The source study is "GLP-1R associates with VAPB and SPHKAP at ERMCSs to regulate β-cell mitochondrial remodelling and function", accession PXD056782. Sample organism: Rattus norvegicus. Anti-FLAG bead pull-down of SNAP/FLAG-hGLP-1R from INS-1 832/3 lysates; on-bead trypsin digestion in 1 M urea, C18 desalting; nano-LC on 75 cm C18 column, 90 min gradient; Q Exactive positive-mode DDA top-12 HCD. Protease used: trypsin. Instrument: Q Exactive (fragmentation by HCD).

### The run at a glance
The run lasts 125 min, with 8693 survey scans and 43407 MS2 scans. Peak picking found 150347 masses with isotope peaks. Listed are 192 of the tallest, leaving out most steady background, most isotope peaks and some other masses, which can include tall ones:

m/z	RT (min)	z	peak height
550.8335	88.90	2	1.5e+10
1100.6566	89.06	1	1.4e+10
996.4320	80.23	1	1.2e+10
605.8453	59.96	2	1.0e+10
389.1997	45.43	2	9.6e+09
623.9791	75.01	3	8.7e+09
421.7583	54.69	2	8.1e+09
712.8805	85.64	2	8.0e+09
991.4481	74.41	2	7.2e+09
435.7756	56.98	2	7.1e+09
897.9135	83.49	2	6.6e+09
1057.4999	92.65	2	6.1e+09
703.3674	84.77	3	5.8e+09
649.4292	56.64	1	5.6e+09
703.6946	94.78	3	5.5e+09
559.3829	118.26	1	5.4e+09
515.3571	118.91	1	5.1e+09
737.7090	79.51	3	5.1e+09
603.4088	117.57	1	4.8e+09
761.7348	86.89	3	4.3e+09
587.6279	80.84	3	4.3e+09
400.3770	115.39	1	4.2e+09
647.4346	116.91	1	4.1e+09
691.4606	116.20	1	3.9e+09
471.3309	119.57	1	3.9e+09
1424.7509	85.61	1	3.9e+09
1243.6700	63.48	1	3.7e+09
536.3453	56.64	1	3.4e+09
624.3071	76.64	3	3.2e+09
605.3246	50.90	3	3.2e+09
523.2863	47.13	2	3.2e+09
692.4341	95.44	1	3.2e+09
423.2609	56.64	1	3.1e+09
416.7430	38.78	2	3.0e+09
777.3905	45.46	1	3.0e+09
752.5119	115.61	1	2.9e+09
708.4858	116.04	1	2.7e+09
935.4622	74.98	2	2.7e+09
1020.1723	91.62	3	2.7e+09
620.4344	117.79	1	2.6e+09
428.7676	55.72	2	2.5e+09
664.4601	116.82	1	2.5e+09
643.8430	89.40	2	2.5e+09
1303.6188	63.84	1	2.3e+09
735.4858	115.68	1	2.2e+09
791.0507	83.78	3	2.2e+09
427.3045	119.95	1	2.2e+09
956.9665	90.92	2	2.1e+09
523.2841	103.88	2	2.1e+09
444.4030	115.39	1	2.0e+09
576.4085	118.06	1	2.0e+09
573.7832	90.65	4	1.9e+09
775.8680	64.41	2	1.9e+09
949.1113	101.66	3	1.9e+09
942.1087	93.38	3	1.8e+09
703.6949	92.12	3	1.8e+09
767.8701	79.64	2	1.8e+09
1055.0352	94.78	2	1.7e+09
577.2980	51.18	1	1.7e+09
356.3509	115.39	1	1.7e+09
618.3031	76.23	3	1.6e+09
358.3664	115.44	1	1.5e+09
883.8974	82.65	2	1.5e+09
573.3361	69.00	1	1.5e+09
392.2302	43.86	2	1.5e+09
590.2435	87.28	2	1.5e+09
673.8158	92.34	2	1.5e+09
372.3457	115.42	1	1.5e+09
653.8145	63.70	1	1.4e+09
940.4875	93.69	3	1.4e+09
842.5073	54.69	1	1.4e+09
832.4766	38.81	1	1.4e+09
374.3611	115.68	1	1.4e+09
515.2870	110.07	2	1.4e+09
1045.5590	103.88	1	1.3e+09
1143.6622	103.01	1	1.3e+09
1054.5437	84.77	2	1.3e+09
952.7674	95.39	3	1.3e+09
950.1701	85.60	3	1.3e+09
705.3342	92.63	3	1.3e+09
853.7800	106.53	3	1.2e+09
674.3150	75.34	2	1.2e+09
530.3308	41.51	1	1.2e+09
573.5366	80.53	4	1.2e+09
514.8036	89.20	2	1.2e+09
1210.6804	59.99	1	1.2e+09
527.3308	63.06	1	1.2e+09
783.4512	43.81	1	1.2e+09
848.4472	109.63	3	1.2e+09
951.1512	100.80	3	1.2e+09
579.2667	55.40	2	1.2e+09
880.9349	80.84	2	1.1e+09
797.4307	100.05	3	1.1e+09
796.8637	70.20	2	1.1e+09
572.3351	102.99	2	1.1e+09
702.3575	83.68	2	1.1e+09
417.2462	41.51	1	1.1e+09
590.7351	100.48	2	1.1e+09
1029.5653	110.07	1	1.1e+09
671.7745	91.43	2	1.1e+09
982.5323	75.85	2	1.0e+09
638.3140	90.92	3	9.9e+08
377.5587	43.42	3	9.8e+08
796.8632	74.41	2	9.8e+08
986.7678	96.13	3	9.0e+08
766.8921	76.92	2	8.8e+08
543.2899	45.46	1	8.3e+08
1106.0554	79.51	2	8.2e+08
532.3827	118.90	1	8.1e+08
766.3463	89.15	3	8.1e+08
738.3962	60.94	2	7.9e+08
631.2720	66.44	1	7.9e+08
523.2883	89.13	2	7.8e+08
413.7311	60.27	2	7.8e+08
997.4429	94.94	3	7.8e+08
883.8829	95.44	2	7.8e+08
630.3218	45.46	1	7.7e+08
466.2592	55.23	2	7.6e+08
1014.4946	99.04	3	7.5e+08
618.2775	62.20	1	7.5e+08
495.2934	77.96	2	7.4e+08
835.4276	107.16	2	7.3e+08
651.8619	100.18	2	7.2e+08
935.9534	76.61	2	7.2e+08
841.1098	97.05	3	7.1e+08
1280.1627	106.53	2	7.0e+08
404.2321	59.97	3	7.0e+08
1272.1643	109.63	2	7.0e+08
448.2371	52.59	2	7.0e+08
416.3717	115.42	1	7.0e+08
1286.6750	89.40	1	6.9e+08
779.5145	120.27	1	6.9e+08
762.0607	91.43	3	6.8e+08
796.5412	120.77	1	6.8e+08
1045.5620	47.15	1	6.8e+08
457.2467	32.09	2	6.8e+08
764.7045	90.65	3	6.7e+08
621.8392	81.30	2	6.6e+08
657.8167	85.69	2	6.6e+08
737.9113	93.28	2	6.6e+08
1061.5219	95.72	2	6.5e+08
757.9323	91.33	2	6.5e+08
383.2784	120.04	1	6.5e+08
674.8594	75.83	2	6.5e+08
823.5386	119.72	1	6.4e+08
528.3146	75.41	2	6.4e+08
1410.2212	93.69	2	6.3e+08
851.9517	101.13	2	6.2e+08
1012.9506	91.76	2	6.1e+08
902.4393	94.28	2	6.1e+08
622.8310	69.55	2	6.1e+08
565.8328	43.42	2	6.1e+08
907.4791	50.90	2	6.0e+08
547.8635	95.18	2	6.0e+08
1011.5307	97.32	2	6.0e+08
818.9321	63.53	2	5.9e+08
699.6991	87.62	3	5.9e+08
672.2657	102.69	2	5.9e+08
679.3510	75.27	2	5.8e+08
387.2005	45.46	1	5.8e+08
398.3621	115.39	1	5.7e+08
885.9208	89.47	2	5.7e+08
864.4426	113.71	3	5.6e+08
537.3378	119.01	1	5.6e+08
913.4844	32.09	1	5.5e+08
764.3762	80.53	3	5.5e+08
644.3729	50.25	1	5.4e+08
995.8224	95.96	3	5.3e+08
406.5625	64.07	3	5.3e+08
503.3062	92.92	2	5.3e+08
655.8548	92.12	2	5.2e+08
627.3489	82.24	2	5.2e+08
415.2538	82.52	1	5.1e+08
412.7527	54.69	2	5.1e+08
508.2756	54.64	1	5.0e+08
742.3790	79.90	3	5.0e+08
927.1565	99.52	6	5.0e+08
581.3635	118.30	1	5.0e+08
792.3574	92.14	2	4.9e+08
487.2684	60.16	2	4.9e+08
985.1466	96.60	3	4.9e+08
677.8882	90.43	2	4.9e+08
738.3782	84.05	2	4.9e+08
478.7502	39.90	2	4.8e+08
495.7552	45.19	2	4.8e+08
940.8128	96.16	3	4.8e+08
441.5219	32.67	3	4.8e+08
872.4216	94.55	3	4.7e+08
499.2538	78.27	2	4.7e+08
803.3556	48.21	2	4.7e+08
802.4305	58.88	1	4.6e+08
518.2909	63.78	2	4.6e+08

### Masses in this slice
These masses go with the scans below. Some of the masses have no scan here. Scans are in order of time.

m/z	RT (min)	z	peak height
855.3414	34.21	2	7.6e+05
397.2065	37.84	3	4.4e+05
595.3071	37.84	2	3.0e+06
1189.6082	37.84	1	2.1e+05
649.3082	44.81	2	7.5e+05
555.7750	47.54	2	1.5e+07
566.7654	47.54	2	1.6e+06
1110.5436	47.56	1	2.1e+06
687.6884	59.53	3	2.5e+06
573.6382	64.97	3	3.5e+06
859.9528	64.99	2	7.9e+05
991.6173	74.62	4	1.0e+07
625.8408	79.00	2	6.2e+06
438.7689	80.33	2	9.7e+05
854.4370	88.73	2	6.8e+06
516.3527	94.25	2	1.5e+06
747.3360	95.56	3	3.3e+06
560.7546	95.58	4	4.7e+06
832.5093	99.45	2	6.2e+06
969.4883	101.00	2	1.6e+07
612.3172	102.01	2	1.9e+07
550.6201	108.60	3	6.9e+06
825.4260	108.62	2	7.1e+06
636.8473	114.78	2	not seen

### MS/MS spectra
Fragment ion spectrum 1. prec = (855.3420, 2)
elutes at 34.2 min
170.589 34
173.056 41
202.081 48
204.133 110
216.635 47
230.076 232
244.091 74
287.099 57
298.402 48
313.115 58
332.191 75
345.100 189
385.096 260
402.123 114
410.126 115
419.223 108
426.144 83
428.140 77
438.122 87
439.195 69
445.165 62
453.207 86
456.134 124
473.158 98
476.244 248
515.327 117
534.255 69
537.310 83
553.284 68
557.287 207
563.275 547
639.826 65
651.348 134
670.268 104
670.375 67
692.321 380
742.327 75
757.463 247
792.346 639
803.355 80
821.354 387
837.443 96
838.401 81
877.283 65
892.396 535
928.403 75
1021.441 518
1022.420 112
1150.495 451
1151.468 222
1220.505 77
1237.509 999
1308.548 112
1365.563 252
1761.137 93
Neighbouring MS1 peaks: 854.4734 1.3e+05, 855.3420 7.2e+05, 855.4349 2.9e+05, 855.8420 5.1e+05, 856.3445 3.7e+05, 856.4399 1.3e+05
Marked peaks: 1237.509: y12 | 563.275: y6 | 892.396: y9 | 1021.441: y10 | 821.354: y8 | 692.321: y7 | 385.096: b4-NH3 | 1365.563: y14 | 476.244: y5 | 230.076: b2 | 345.100: b3 | 456.134: b5-NH3 | 402.123: b4 | 1308.548: y13 | 204.133: y2 | 419.223: y4 | 473.158: b5 | 803.355: y8-H2O | 332.191: y3 | 244.091: int(DGA) | 445.165: a5 | 287.099: int(NDG) | 202.081: a2 | 173.056: int(DG)
Peptide call: DNDGASEEAEESGSQGK
Conf.: 99%
Runners-up: -

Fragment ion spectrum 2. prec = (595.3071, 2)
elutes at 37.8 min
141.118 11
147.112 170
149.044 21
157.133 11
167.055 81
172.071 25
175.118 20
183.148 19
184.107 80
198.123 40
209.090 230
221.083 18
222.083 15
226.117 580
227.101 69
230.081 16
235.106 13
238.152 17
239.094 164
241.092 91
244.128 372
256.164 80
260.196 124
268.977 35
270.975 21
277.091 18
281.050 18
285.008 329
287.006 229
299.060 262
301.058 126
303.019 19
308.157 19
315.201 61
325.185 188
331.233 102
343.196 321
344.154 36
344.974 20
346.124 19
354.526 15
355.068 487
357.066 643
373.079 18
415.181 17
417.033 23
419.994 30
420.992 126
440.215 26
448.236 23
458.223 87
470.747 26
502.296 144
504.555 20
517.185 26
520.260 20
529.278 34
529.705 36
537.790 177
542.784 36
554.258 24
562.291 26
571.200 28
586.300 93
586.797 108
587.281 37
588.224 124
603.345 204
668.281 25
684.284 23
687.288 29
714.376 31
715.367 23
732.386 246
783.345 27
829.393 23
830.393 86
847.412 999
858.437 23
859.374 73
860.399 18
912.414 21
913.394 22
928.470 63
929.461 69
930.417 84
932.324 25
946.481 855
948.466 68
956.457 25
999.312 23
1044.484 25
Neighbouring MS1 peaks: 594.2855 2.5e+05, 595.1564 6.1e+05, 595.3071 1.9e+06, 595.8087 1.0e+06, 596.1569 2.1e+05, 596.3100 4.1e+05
Marked peaks: 847.412: y8 | 946.481: y9 | 226.117: b2-H2O | 244.128: b2 | 343.196: b3 | 732.386: y7 | 603.345: y6 | 325.185: b3-H2O | 537.790: y10 2+ | 147.112: y1 | 502.296: y5 | 260.196: y2 | 586.797: parent-NH3 2+ | 331.233: y3 | 586.300: parent-H2O 2+ | 458.223: b4 | 830.393: y8-NH3 | 930.417: b9 | 859.374: b8 | 929.461: y9-NH3 | 227.101: b2-NH3 | 928.470: y9-H2O | 315.201: a3 | 344.154: int(TGNA) | 529.278: y10-NH3 2+ | 714.376: y7-H2O | 440.215: b4-H2O | 172.071: int(GN) | 913.394: b9-NH3 | 346.124: int(DET)
Peptide call: DKVDETGNALK
Conf.: 99%
Runners-up: -

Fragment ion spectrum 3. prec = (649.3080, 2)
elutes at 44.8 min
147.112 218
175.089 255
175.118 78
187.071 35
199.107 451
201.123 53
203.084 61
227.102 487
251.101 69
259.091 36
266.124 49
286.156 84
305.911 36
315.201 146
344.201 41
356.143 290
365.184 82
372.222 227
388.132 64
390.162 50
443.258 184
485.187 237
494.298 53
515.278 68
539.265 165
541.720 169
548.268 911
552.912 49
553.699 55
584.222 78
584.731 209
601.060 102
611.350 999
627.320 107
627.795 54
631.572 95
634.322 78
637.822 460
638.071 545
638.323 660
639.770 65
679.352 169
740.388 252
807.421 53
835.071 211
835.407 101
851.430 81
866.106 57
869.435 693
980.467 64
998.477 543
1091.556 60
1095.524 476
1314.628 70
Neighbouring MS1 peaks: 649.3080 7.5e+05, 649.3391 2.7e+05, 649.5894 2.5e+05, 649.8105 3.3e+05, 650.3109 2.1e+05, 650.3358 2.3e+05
Marked peaks: 611.350: y7 | 548.268: y11 2+ | 869.435: y9 | 998.477: y10 | 227.102: int(PE) | 1095.524: y11 | 199.107: int(PE-CO) | 356.143: int(PEE) | 175.089: a2 | 740.388: y8 | 485.187: int(PEEE) | 372.222: y4 | 147.112: y1 | 443.258: y5 | 539.265: y11-H2O 2+ | 315.201: y3 | 851.430: y9-H2O | 388.132: int(EEE) | 980.467: y10-H2O | 203.084: b2 | 201.123: y2-NH3 | 259.091: int(EE)
Peptide call: AMPEEEPAAGPAK
Conf.: 99%
Runners-up: -

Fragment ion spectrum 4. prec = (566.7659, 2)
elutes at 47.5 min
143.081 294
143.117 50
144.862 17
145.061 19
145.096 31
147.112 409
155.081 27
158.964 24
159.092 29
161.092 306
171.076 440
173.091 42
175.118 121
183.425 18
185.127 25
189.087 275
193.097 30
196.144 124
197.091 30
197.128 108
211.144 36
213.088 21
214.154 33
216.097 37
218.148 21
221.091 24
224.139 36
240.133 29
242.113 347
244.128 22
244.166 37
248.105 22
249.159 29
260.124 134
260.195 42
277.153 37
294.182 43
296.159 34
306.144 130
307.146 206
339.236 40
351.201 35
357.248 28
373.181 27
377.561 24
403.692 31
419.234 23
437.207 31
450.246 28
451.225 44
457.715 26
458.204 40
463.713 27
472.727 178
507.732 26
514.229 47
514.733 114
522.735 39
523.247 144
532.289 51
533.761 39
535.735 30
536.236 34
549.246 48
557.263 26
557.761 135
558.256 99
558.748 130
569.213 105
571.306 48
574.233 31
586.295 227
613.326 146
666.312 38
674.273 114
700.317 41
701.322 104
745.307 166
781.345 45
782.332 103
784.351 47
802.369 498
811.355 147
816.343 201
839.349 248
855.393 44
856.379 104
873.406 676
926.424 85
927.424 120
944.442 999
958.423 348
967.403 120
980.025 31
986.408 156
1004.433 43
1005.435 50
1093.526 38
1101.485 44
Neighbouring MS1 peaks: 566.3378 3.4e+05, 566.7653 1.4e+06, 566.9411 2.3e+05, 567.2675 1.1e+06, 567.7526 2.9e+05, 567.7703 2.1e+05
Marked peaks: 944.442: y9 | 873.406: y8 | 802.369: y7 | 171.076: b2-H2O | 147.112: y1 | 958.423: a10 | 242.113: b3-H2O | 161.092: a2 | 143.081: int(AA) | 189.087: b2 | 839.349: b9 | 472.727: y9 2+ | 986.408: b10 | 811.355: a9 | 523.247: y10 2+ | 557.761: parent-H2O 2+ | 260.124: b3 | 927.424: y9-NH3 | 514.733: y10-NH3 2+ | 569.213: b6 | 701.322: y6 | 856.379: y8-NH3 | 782.332: b8 | 558.256: parent-NH3 2+ | 926.424: y9-H2O | 855.393: y8-H2O | 294.182: y2 | 173.091: int(TA) | 277.153: y2-NH3 | 351.201: y3 | 145.096: int(TA-CO) | 437.207: y8 2+ | 155.081: int(TA-H2O) | 244.128: int(TAA)
Peptide call: STAATDVNGFK with a sodium ion in place of a proton (+21.982 Da) (unlocalised)
Conf.: 90%
Runners-up: -

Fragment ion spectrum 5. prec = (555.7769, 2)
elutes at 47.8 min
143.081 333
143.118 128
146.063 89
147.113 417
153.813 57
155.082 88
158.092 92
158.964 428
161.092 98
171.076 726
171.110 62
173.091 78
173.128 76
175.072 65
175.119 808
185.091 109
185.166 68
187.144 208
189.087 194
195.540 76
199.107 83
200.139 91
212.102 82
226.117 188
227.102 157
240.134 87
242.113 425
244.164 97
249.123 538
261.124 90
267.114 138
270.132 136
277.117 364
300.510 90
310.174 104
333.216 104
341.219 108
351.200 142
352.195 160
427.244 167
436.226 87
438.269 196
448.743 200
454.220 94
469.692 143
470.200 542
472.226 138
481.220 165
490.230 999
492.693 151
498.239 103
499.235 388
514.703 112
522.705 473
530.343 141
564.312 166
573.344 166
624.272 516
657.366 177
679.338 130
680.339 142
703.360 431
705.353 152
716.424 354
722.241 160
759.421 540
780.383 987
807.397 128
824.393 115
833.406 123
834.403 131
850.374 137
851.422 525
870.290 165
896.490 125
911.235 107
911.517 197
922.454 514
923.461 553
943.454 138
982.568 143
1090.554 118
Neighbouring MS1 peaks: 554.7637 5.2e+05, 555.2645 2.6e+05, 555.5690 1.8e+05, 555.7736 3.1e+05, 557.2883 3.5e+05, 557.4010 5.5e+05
Compared with scan 4, the neutral mass is about 21.98 Da lighter. The peaks in common include that scan's b2, y1 and y3. Shifted by that mass: scan 4's y6 to 679.338, y7 to 780.383, y8 to 851.422, y9 to 922.454.
Marked peaks: 780.383: y7 | 171.076: b2-H2O | 923.461: y9 isotope | 851.422: y8 | 922.454: y9 | 242.113: b3-H2O | 147.113: y1 | 189.087: b2 | 564.312: y5 | 351.200: y3 | 834.403: y8-NH3 | 679.338: y6 | 833.406: y8-H2O | 161.092: a2
Peptide call: STAATDVNGFK
Conf.: 99%
Runners-up: -

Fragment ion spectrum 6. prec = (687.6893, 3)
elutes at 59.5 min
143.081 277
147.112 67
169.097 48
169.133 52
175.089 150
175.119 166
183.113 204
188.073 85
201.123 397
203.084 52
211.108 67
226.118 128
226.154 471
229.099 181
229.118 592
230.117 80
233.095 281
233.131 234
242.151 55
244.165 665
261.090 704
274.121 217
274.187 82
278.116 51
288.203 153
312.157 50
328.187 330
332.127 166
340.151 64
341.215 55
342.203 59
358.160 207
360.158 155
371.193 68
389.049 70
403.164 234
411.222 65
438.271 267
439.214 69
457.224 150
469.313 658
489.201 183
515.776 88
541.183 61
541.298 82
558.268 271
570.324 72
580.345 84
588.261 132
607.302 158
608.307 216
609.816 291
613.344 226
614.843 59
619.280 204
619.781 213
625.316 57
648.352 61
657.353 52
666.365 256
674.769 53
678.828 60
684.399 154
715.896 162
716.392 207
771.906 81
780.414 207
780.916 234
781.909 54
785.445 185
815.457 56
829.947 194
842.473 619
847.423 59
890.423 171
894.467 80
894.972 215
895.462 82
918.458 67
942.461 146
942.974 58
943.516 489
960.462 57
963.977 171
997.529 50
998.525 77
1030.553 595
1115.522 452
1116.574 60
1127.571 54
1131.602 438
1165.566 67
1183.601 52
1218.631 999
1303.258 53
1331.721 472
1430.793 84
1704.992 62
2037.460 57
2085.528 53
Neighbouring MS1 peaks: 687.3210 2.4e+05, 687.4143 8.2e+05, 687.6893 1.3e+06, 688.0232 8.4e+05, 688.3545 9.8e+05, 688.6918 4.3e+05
Marked peaks: 1218.631: y12 | 261.090: int(ME) | 244.165: y2 | 469.313: y4 | 842.473: y8 | 1030.553: y10 | 229.118: int(EV) | 943.516: y9 | 1331.721: y13 | 226.154: y2-H2O | 1131.602: y11 | 201.123: int(LS) | 328.187: int(VEV) | 609.816: y12 2+ | 233.095: int(ME-CO) | 143.081: b2 | 666.365: y13 2+ | 780.916: y15 2+ isotope | 403.164: b4 | 274.121: b3 | 358.160: int(EVE) | 716.392: y14 2+ isotope | 780.414: y15 2+ | 183.113: int(LS-H2O) | 829.947: y16 2+ | 785.445: y7 | 489.201: int(MEVE) | 332.127: int(AME) | 715.896: y14 2+ | 360.158: int(MEV) | 684.399: y6 | 175.089: int(AM-CO) | 226.118: int(QP) | 515.776: y10 2+ | 1430.793: y14 | 580.345: y5-NH3 | 771.906: y15-NH3 2+ | 894.467: y17 2+ | 147.112: y1 | 211.108: int(EV-H2O) | 340.151: int(EVE-H2O) | 342.203: int(EVL) | 203.084: int(AM) | 657.353: y13-H2O 2+
Peptide call: AAMEVEVLSTSTGTSQPKPK
Conf.: 99%
Runners-up: -

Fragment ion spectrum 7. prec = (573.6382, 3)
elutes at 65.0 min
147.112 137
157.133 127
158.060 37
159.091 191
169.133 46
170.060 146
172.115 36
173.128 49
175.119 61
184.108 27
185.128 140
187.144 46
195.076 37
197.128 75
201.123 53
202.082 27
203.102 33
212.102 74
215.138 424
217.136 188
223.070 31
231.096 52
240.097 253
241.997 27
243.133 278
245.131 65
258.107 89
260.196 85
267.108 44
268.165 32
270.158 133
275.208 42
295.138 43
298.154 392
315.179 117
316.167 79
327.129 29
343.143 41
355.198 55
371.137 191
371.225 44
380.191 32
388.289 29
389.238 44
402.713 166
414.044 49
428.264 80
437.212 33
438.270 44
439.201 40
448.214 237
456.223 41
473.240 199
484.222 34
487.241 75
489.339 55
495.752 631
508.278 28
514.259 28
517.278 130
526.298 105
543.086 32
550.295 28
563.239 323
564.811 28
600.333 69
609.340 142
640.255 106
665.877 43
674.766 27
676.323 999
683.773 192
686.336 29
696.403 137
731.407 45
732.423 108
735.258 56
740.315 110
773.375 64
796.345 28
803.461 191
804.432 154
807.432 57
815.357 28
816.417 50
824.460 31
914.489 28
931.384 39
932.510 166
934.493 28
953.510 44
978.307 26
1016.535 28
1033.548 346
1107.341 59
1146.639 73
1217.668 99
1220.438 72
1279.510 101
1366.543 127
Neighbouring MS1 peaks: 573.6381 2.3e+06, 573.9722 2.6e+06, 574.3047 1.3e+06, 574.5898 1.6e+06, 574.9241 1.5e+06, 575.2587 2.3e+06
Marked peaks: 1033.548: y9 | 240.097: b2-H2O | 371.137: b3-H2O | 803.461: y7 | 932.510: y8 | 609.340: y11 2+ | 147.112: y1 | 517.278: y9 2+ | 732.423: y6 | 1217.668: y11 | 258.107: b2 | 316.167: int(MIA) | 1146.639: y10 | 600.333: y11-H2O 2+ | 489.339: y4 | 731.407: y13 2+ | 665.877: y12 2+ | 275.208: y2 | 484.222: b4-H2O | 388.289: y3 | 564.811: y10-H2O 2+ | 1016.535: y9-NH3 | 914.489: y8-H2O | 508.278: y9-H2O 2+
Peptide call: EQMIALTEANETLKK
Conf.: 99%
Runners-up: -

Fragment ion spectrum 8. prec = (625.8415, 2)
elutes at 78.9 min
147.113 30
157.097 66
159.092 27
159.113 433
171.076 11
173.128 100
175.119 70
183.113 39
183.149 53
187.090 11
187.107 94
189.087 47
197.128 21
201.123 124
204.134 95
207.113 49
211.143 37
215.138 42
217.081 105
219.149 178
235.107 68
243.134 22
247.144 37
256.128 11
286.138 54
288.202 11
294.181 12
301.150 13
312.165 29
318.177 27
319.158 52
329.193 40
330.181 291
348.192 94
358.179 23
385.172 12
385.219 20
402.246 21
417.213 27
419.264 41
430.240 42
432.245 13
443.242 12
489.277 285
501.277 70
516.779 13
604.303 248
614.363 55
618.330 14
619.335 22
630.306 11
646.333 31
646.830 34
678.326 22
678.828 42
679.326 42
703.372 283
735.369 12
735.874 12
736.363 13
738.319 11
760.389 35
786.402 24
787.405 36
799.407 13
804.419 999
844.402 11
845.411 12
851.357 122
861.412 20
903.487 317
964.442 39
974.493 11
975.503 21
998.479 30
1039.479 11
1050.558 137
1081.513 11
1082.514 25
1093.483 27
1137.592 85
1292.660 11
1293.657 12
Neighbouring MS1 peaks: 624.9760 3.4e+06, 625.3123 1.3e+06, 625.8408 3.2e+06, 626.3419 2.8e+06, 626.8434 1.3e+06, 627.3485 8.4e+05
Marked peaks: 804.419: y7 | 903.487: y8 | 330.181: b3-H2O | 489.277: y4 | 703.372: y6 | 604.303: y5 | 219.149: int(FV-CO) | 1050.558: y9 | 201.123: b2 | 173.128: a2 | 348.192: b3 | 1137.592: y10 | 175.119: y1 | 235.107: int(SF) | 207.113: int(SF-CO) | 183.113: b2-H2O | 247.144: int(FV) | 786.402: y7-H2O | 402.246: y3 | 385.219: y3-NH3 | 516.779: y9-H2O 2+ | 443.242: y8-H2O 2+ | 288.202: y2
Peptide call: LSFVTVDSNLR
Conf.: 99%
Runners-up: -

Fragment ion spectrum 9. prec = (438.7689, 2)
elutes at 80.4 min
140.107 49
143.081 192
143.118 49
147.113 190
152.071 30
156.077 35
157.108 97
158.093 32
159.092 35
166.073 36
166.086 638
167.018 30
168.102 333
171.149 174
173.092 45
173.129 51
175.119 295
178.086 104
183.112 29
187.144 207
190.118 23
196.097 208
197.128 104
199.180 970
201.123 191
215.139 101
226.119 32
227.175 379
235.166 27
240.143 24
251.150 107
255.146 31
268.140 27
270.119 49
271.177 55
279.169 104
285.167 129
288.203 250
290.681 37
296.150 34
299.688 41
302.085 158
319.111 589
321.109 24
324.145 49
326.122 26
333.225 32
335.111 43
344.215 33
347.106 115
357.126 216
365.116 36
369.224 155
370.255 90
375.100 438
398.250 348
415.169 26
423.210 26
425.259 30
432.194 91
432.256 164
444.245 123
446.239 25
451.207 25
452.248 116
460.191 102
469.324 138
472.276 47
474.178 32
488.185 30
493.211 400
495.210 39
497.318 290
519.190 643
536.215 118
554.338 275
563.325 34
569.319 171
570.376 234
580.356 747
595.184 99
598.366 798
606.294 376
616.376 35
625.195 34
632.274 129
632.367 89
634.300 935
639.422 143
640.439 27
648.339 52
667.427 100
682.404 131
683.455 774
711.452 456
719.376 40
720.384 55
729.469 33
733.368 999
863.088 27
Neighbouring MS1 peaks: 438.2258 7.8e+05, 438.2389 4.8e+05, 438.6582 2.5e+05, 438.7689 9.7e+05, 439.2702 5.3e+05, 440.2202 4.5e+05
Marked peaks: 598.366: b5 | 683.455: a6 | 580.356: b5-H2O | 166.086: y1 | 711.452: b6 | 398.250: b3 | 497.318: b4 | 469.324: a4 | 285.167: b2 | 279.169: y2 | 370.255: a3 | 299.688: b5 2+ | 290.681: b5-H2O 2+ | 268.140: b2-NH3
Peptide call: RQLVTLF
Conf.: 95%
Runners-up: -

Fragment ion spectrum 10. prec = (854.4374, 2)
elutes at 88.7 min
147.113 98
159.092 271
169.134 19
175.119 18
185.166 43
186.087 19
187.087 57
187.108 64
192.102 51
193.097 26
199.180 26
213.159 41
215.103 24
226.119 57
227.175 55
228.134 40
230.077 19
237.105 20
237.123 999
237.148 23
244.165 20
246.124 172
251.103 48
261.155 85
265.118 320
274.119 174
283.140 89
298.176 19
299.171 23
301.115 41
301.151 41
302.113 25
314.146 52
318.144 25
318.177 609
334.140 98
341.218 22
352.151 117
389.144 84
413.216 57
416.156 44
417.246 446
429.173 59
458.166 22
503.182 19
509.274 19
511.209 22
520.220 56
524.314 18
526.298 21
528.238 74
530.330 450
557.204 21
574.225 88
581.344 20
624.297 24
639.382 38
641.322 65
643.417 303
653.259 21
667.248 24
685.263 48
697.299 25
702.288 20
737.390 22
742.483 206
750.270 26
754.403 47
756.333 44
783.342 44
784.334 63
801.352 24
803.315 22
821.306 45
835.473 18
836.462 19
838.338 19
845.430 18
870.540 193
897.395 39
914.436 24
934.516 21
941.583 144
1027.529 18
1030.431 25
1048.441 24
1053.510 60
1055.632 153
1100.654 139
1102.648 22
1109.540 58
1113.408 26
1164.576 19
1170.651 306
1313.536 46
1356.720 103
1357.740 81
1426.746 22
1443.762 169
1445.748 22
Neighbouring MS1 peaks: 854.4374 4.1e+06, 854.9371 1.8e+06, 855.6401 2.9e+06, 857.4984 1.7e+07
Marked peaks: 237.123: a2 | 318.177: y3 | 530.330: y5 | 417.246: y4 | 265.118: b2 | 1170.651: y11 | 643.417: y6 | 159.092: Imm-W | 742.483: y7 | 870.540: y8 | 274.119: int(SW) | 246.124: int(SW-CO) | 1443.762: y13 | 941.583: y9 | 352.151: b3 | 1356.720: y12 | 147.113: y1 | 334.140: b3-H2O | 261.155: y2 | 389.144: int(SWD) | 429.173: int(DNAQ) | 413.216: int(NAQV) | 520.220: b4-H2O | 227.175: int(IL) | 314.146: int(NAQ) | 251.103: int(YS) | 821.306: b7-NH3 | 416.156: int(WDN) | 185.166: int(VI-CO) | 213.159: int(VI) | 301.115: int(DNA) | 301.151: y3-NH3 | 228.134: int(QV) | 199.180: int(IL-CO) | 750.270: b6-NH3 | 302.113: int(WD) | 1048.441: b9-NH3 | 299.171: int(AQV) | 341.218: int(QVI) | 1426.746: y13-NH3 | 653.259: b5 | 230.077: int(DN) | 838.338: b7 | 186.087: int(NA) | 845.430: parent-H2O 2+
Peptide call: TYSWDNAQVILVGNK
Conf.: 70%
Runners-up: TYSWDNAQVLLVGNK (prob. 30%)

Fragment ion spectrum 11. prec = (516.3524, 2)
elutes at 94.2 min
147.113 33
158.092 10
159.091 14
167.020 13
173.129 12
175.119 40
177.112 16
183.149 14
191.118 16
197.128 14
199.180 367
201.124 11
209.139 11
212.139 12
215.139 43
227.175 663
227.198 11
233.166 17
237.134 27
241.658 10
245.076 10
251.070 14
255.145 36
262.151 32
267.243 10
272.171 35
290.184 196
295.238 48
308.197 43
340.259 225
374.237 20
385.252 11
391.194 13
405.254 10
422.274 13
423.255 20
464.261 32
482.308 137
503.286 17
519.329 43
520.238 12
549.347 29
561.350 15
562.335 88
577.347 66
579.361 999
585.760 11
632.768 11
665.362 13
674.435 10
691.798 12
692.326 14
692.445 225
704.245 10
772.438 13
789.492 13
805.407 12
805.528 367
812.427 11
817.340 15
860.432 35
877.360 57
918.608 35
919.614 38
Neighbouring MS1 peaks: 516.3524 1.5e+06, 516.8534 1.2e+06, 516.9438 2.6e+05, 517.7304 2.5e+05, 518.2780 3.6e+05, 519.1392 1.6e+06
Marked peaks: 579.361: y5 | 227.175: b2 | 805.528: y7 | 199.180: a2 | 340.259: b3 | 692.445: y6 | 290.184: y5 2+ | 482.308: y4 | 562.335: y5-NH3 | 308.197: int(LPP) | 175.119: y1 | 919.614: y8 isotope | 255.145: y2-NH3 | 272.171: y2 | 918.608: y8 | 385.252: y3 | 158.092: y1-NH3 | 241.658: y4 2+
Peptide call: ILLLPPLPR
Conf.: 99%
Runners-up: -

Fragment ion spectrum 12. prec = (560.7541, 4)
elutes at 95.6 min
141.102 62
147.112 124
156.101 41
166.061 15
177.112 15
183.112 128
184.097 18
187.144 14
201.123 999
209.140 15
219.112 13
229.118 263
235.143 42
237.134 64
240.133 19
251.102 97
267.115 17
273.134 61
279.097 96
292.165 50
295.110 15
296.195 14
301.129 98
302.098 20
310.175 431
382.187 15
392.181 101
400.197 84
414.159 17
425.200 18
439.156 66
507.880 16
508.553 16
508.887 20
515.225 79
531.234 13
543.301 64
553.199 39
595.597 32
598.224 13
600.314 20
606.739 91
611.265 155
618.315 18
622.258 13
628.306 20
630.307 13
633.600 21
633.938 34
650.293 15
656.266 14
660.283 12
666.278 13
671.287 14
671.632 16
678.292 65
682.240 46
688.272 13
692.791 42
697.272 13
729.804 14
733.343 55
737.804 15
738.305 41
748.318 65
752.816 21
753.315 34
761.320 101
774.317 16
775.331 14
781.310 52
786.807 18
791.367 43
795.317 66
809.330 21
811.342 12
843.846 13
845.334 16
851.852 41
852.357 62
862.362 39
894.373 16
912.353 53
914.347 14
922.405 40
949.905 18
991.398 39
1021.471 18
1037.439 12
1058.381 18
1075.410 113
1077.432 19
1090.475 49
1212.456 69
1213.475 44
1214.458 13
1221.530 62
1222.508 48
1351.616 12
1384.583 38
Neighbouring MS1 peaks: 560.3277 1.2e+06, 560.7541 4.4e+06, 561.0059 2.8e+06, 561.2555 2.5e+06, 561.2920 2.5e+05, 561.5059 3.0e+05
Marked peaks: 201.123: a2 | 310.175: y2 | 229.118: b2 | 611.265: y5 | 147.112: y1 | 761.320: y12 2+ | 392.181: int(IDY) | 301.129: int(HY) | 251.102: int(DY-CO) | 279.097: int(DY) | 400.197: int(YVH) | 515.225: int(DYVH) | 439.156: int(HGED) | 748.318: y6 | 237.134: int(VH) | 1221.530: y10 | 273.134: int(HY-CO) | 292.165: y2-H2O | 1090.475: y9 | 692.791: y11 2+ | 862.362: y7 | 991.398: y8 | 1384.583: y11 | 633.938: y15 3+ isotope | 753.315: y12-NH3 2+ isotope | 633.600: y15 3+ | 752.816: y12-NH3 2+ | 302.098: int(GED) | 949.905: y15 2+ | 425.200: y3 | 267.115: int(YM-CO) | 845.334: y7-NH3 | 507.880: y12 3+ | 295.110: int(YM) | 209.140: int(VH-CO) | 671.287: y16 3+ | 531.234: int(VHYM)
Peptide call: DLIDYVHYMVENHGEDYK
Conf.: 99%
Runners-up: -

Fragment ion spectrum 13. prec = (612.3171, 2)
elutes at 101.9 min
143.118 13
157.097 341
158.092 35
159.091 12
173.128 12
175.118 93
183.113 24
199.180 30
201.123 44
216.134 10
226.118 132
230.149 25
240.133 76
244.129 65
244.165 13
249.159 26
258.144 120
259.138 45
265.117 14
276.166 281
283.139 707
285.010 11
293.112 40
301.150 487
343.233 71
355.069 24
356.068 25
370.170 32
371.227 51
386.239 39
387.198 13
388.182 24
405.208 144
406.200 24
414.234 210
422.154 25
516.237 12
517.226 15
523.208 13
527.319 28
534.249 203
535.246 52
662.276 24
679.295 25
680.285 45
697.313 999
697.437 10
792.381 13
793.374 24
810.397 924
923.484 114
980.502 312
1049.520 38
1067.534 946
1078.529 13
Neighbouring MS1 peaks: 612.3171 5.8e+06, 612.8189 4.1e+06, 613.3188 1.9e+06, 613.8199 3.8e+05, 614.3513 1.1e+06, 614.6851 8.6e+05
Marked peaks: 697.313: y5 | 1067.534: y9 | 810.397: y6 | 283.139: b3-H2O | 301.150: b3 | 157.097: b1 | 980.502: y8 | 276.166: y2 | 414.234: b4 | 534.249: y4 | 405.208: y3 | 226.118: b2-H2O | 258.144: int(SGL) | 923.484: y7 | 175.118: y1 | 240.133: int(SGL-H2O) | 244.129: b2 | 371.227: int(SGLI) | 680.285: y5-NH3 | 259.138: y2-NH3 | 293.112: int(YE) | 386.239: a4 | 1049.520: b9 | 158.092: y1-NH3 | 527.319: b5 | 422.154: int(YEE) | 793.374: y6-NH3 | 388.182: y3-NH3 | 517.226: y4-NH3 | 265.117: int(YE-CO) | 387.198: y3-H2O | 792.381: y6-H2O | 516.237: y4-H2O | 216.134: a2
Peptide call: [Carbamyl]-ISGLIYEETR
Conf.: 90%
Runners-up: -

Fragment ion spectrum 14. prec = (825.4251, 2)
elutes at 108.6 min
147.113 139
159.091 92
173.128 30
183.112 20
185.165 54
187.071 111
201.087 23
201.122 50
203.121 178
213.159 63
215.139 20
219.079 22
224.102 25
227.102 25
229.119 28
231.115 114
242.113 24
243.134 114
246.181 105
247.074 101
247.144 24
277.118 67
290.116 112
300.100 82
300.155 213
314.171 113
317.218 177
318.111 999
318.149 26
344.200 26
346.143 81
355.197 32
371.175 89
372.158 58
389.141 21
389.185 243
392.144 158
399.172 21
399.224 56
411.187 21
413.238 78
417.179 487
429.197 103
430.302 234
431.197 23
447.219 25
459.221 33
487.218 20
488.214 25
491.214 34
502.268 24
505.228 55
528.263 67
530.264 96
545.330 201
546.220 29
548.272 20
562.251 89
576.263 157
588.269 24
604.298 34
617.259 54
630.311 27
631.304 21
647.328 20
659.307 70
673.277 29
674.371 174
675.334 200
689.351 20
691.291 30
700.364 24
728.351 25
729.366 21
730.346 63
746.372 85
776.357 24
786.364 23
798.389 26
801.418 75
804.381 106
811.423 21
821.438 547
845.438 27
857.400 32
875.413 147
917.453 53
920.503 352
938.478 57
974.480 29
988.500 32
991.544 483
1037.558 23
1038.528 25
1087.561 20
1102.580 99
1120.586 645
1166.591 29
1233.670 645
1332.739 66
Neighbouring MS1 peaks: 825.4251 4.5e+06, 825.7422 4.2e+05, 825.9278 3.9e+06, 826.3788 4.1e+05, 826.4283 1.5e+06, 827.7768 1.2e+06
Marked peaks: 318.111: b3 | 1233.670: y11 | 1120.586: y10 | 821.438: y7 | 417.179: b4 | 991.544: y9 | 920.503: y8 | 389.185: a4 | 430.302: y4 | 300.155: int(EAV) | 545.330: y5 | 203.121: int(MV-CO) | 317.218: y3 | 674.371: y6 | 392.144: int(FED) | 147.113: y1 | 231.115: int(MV) | 243.134: int(IE) | 314.171: int(IEA) | 290.116: a3 | 187.071: b2 | 246.181: y2 | 429.197: int(EDLA) | 247.074: int(DM) | 1102.580: y10-H2O | 530.264: b5 | 300.100: b3-H2O | 346.143: int(DMV) | 413.238: int(VIEA) | 659.307: b6 | 277.118: int(FE) | 1332.739: y12 | 213.159: int(VI) | 730.346: b7 | 399.224: int(DLAV) | 505.228: int(FEDL) | 185.165: int(VI-CO) | 201.122: int(DL-CO) | 491.214: int(VFED) | 229.119: int(DL) | 344.200: int(MVI) | 247.144: int(VF) | 502.268: a5 | 201.087: int(EA) | 219.079: int(DM-CO) | 399.172: b4-H2O | 215.139: int(IE-CO)
Peptide call: ADMVIEAVFEDLAVK
Conf.: 99%
Runners-up: -

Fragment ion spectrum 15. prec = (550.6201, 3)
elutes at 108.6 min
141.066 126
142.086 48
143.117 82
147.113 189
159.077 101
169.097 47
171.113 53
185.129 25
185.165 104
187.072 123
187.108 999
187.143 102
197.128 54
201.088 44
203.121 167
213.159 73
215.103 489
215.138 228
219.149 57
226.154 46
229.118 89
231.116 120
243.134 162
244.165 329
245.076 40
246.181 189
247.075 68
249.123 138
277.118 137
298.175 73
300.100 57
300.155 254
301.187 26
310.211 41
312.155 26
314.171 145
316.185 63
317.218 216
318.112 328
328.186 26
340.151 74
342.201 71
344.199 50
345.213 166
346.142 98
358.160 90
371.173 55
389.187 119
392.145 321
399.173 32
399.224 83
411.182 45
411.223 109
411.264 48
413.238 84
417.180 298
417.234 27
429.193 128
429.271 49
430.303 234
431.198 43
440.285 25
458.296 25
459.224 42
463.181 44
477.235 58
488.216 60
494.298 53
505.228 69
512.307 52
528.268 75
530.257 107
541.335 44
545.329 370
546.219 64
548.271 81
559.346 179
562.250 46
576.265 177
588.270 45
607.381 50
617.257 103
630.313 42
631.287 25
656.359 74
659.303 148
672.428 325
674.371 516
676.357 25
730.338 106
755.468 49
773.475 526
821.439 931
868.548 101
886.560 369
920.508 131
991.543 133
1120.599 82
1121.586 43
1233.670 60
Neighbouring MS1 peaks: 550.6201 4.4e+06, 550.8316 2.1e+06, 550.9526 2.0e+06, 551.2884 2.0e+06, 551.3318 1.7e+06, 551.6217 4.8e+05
The same neutral mass as scan 14, in a different charge state and at about the same time. Shared peaks include scan 14's y3, y4, y5, y6, y7, y8, y9 and y11.
Marked peaks: 821.439: y7 | 674.371: y6 | 545.329: y5 | 318.112: b3 | 392.145: int(FED) | 417.180: b4 | 300.155: int(EAV) | 430.303: y4 | 317.218: y3 | 147.113: y1 | 246.181: y2 | 659.303: b6 | 314.171: int(IEA) | 991.543: y9 | 920.508: y8 | 187.072: b2 | 389.187: a4 | 411.223: y7 2+ | 730.338: b7 | 159.077: a2 | 346.142: int(DMV) | 358.160: int(EDL) | 413.238: int(VIEA) | 399.224: int(DLAV) | 656.359: y6-H2O | 340.151: int(EDL-H2O) | 342.201: int(VIE) | 505.228: int(FEDL) | 1233.670: y11 | 300.100: b3-H2O | 344.199: int(MVI) | 459.224: int(DMVI) | 399.173: b4-H2O
Peptide call: ADMVIEAVFEDLAVK
Conf.: 99%
Runners-up: -
Likely interfering peptide: DVLTITLTPK/2 at m/z 550.83, with 215.103: b2 | 244.165: y2 | 328.186: b3 | 345.213: y3 | 458.296: y4 | 559.346: y5 | 672.428: y6 | 773.475: y7 | 886.560: y8

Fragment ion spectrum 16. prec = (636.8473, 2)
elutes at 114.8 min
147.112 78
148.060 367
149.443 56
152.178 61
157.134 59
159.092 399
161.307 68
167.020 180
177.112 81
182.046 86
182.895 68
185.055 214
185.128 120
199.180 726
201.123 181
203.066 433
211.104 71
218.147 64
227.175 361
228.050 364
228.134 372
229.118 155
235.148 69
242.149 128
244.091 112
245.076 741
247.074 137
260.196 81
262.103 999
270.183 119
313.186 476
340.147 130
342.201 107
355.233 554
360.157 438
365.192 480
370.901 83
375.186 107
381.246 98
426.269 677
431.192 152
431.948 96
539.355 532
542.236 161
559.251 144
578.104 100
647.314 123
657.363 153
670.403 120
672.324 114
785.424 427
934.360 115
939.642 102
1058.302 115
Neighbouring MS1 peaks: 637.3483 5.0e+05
Marked peaks: 262.103: y2 | 245.076: y2-NH3 | 199.180: a2 | 426.269: b4 | 355.233: b3 | 539.355: b5 | 313.186: int(LQA) | 360.157: int(LMD) | 785.424: b7 | 228.134: int(LN) | 148.060: y1 | 227.175: b2 | 201.123: int(DI-CO) | 229.118: int(DI) | 431.192: int(ALMD) | 247.074: int(MD) | 242.149: int(LQ) | 185.128: int(AL) | 670.403: b6 | 244.091: y2-H2O | 342.201: int(DIL) | 375.186: y3 | 157.134: int(AL-CO)
Peptide call: LLQALMDILNE
Conf.: 99%
Runners-up: -

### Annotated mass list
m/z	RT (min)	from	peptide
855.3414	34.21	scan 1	DNDGASEEAEESGSQGK
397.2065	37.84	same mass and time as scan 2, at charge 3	DKVDETGNALK
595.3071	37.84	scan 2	DKVDETGNALK
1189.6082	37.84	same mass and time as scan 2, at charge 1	DKVDETGNALK
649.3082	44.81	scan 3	AMPEEEPAAGPAK
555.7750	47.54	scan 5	STAATDVNGFK
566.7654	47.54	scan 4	STAATDVNGFK plus a sodium ion in place of a proton (+21.982 Da), site not determined
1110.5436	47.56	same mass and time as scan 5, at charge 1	STAATDVNGFK
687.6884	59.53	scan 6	AAMEVEVLSTSTGTSQPKPK
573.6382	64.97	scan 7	EQMIALTEANETLKK
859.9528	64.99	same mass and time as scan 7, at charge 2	EQMIALTEANETLKK
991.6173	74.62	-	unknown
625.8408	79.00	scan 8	LSFVTVDSNLR
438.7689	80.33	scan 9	RQLVTLF
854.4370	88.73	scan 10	TYSWDNAQVILVGNK (I or L uncertain)
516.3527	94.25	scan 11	ILLLPPLPR
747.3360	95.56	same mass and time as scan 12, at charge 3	DLIDYVHYMVENHGEDYK
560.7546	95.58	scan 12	DLIDYVHYMVENHGEDYK
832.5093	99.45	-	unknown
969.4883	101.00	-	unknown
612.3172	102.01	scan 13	[Carbamyl]-ISGLIYEETR
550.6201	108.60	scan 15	ADMVIEAVFEDLAVK
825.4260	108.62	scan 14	ADMVIEAVFEDLAVK
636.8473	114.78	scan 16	LLQALMDILNE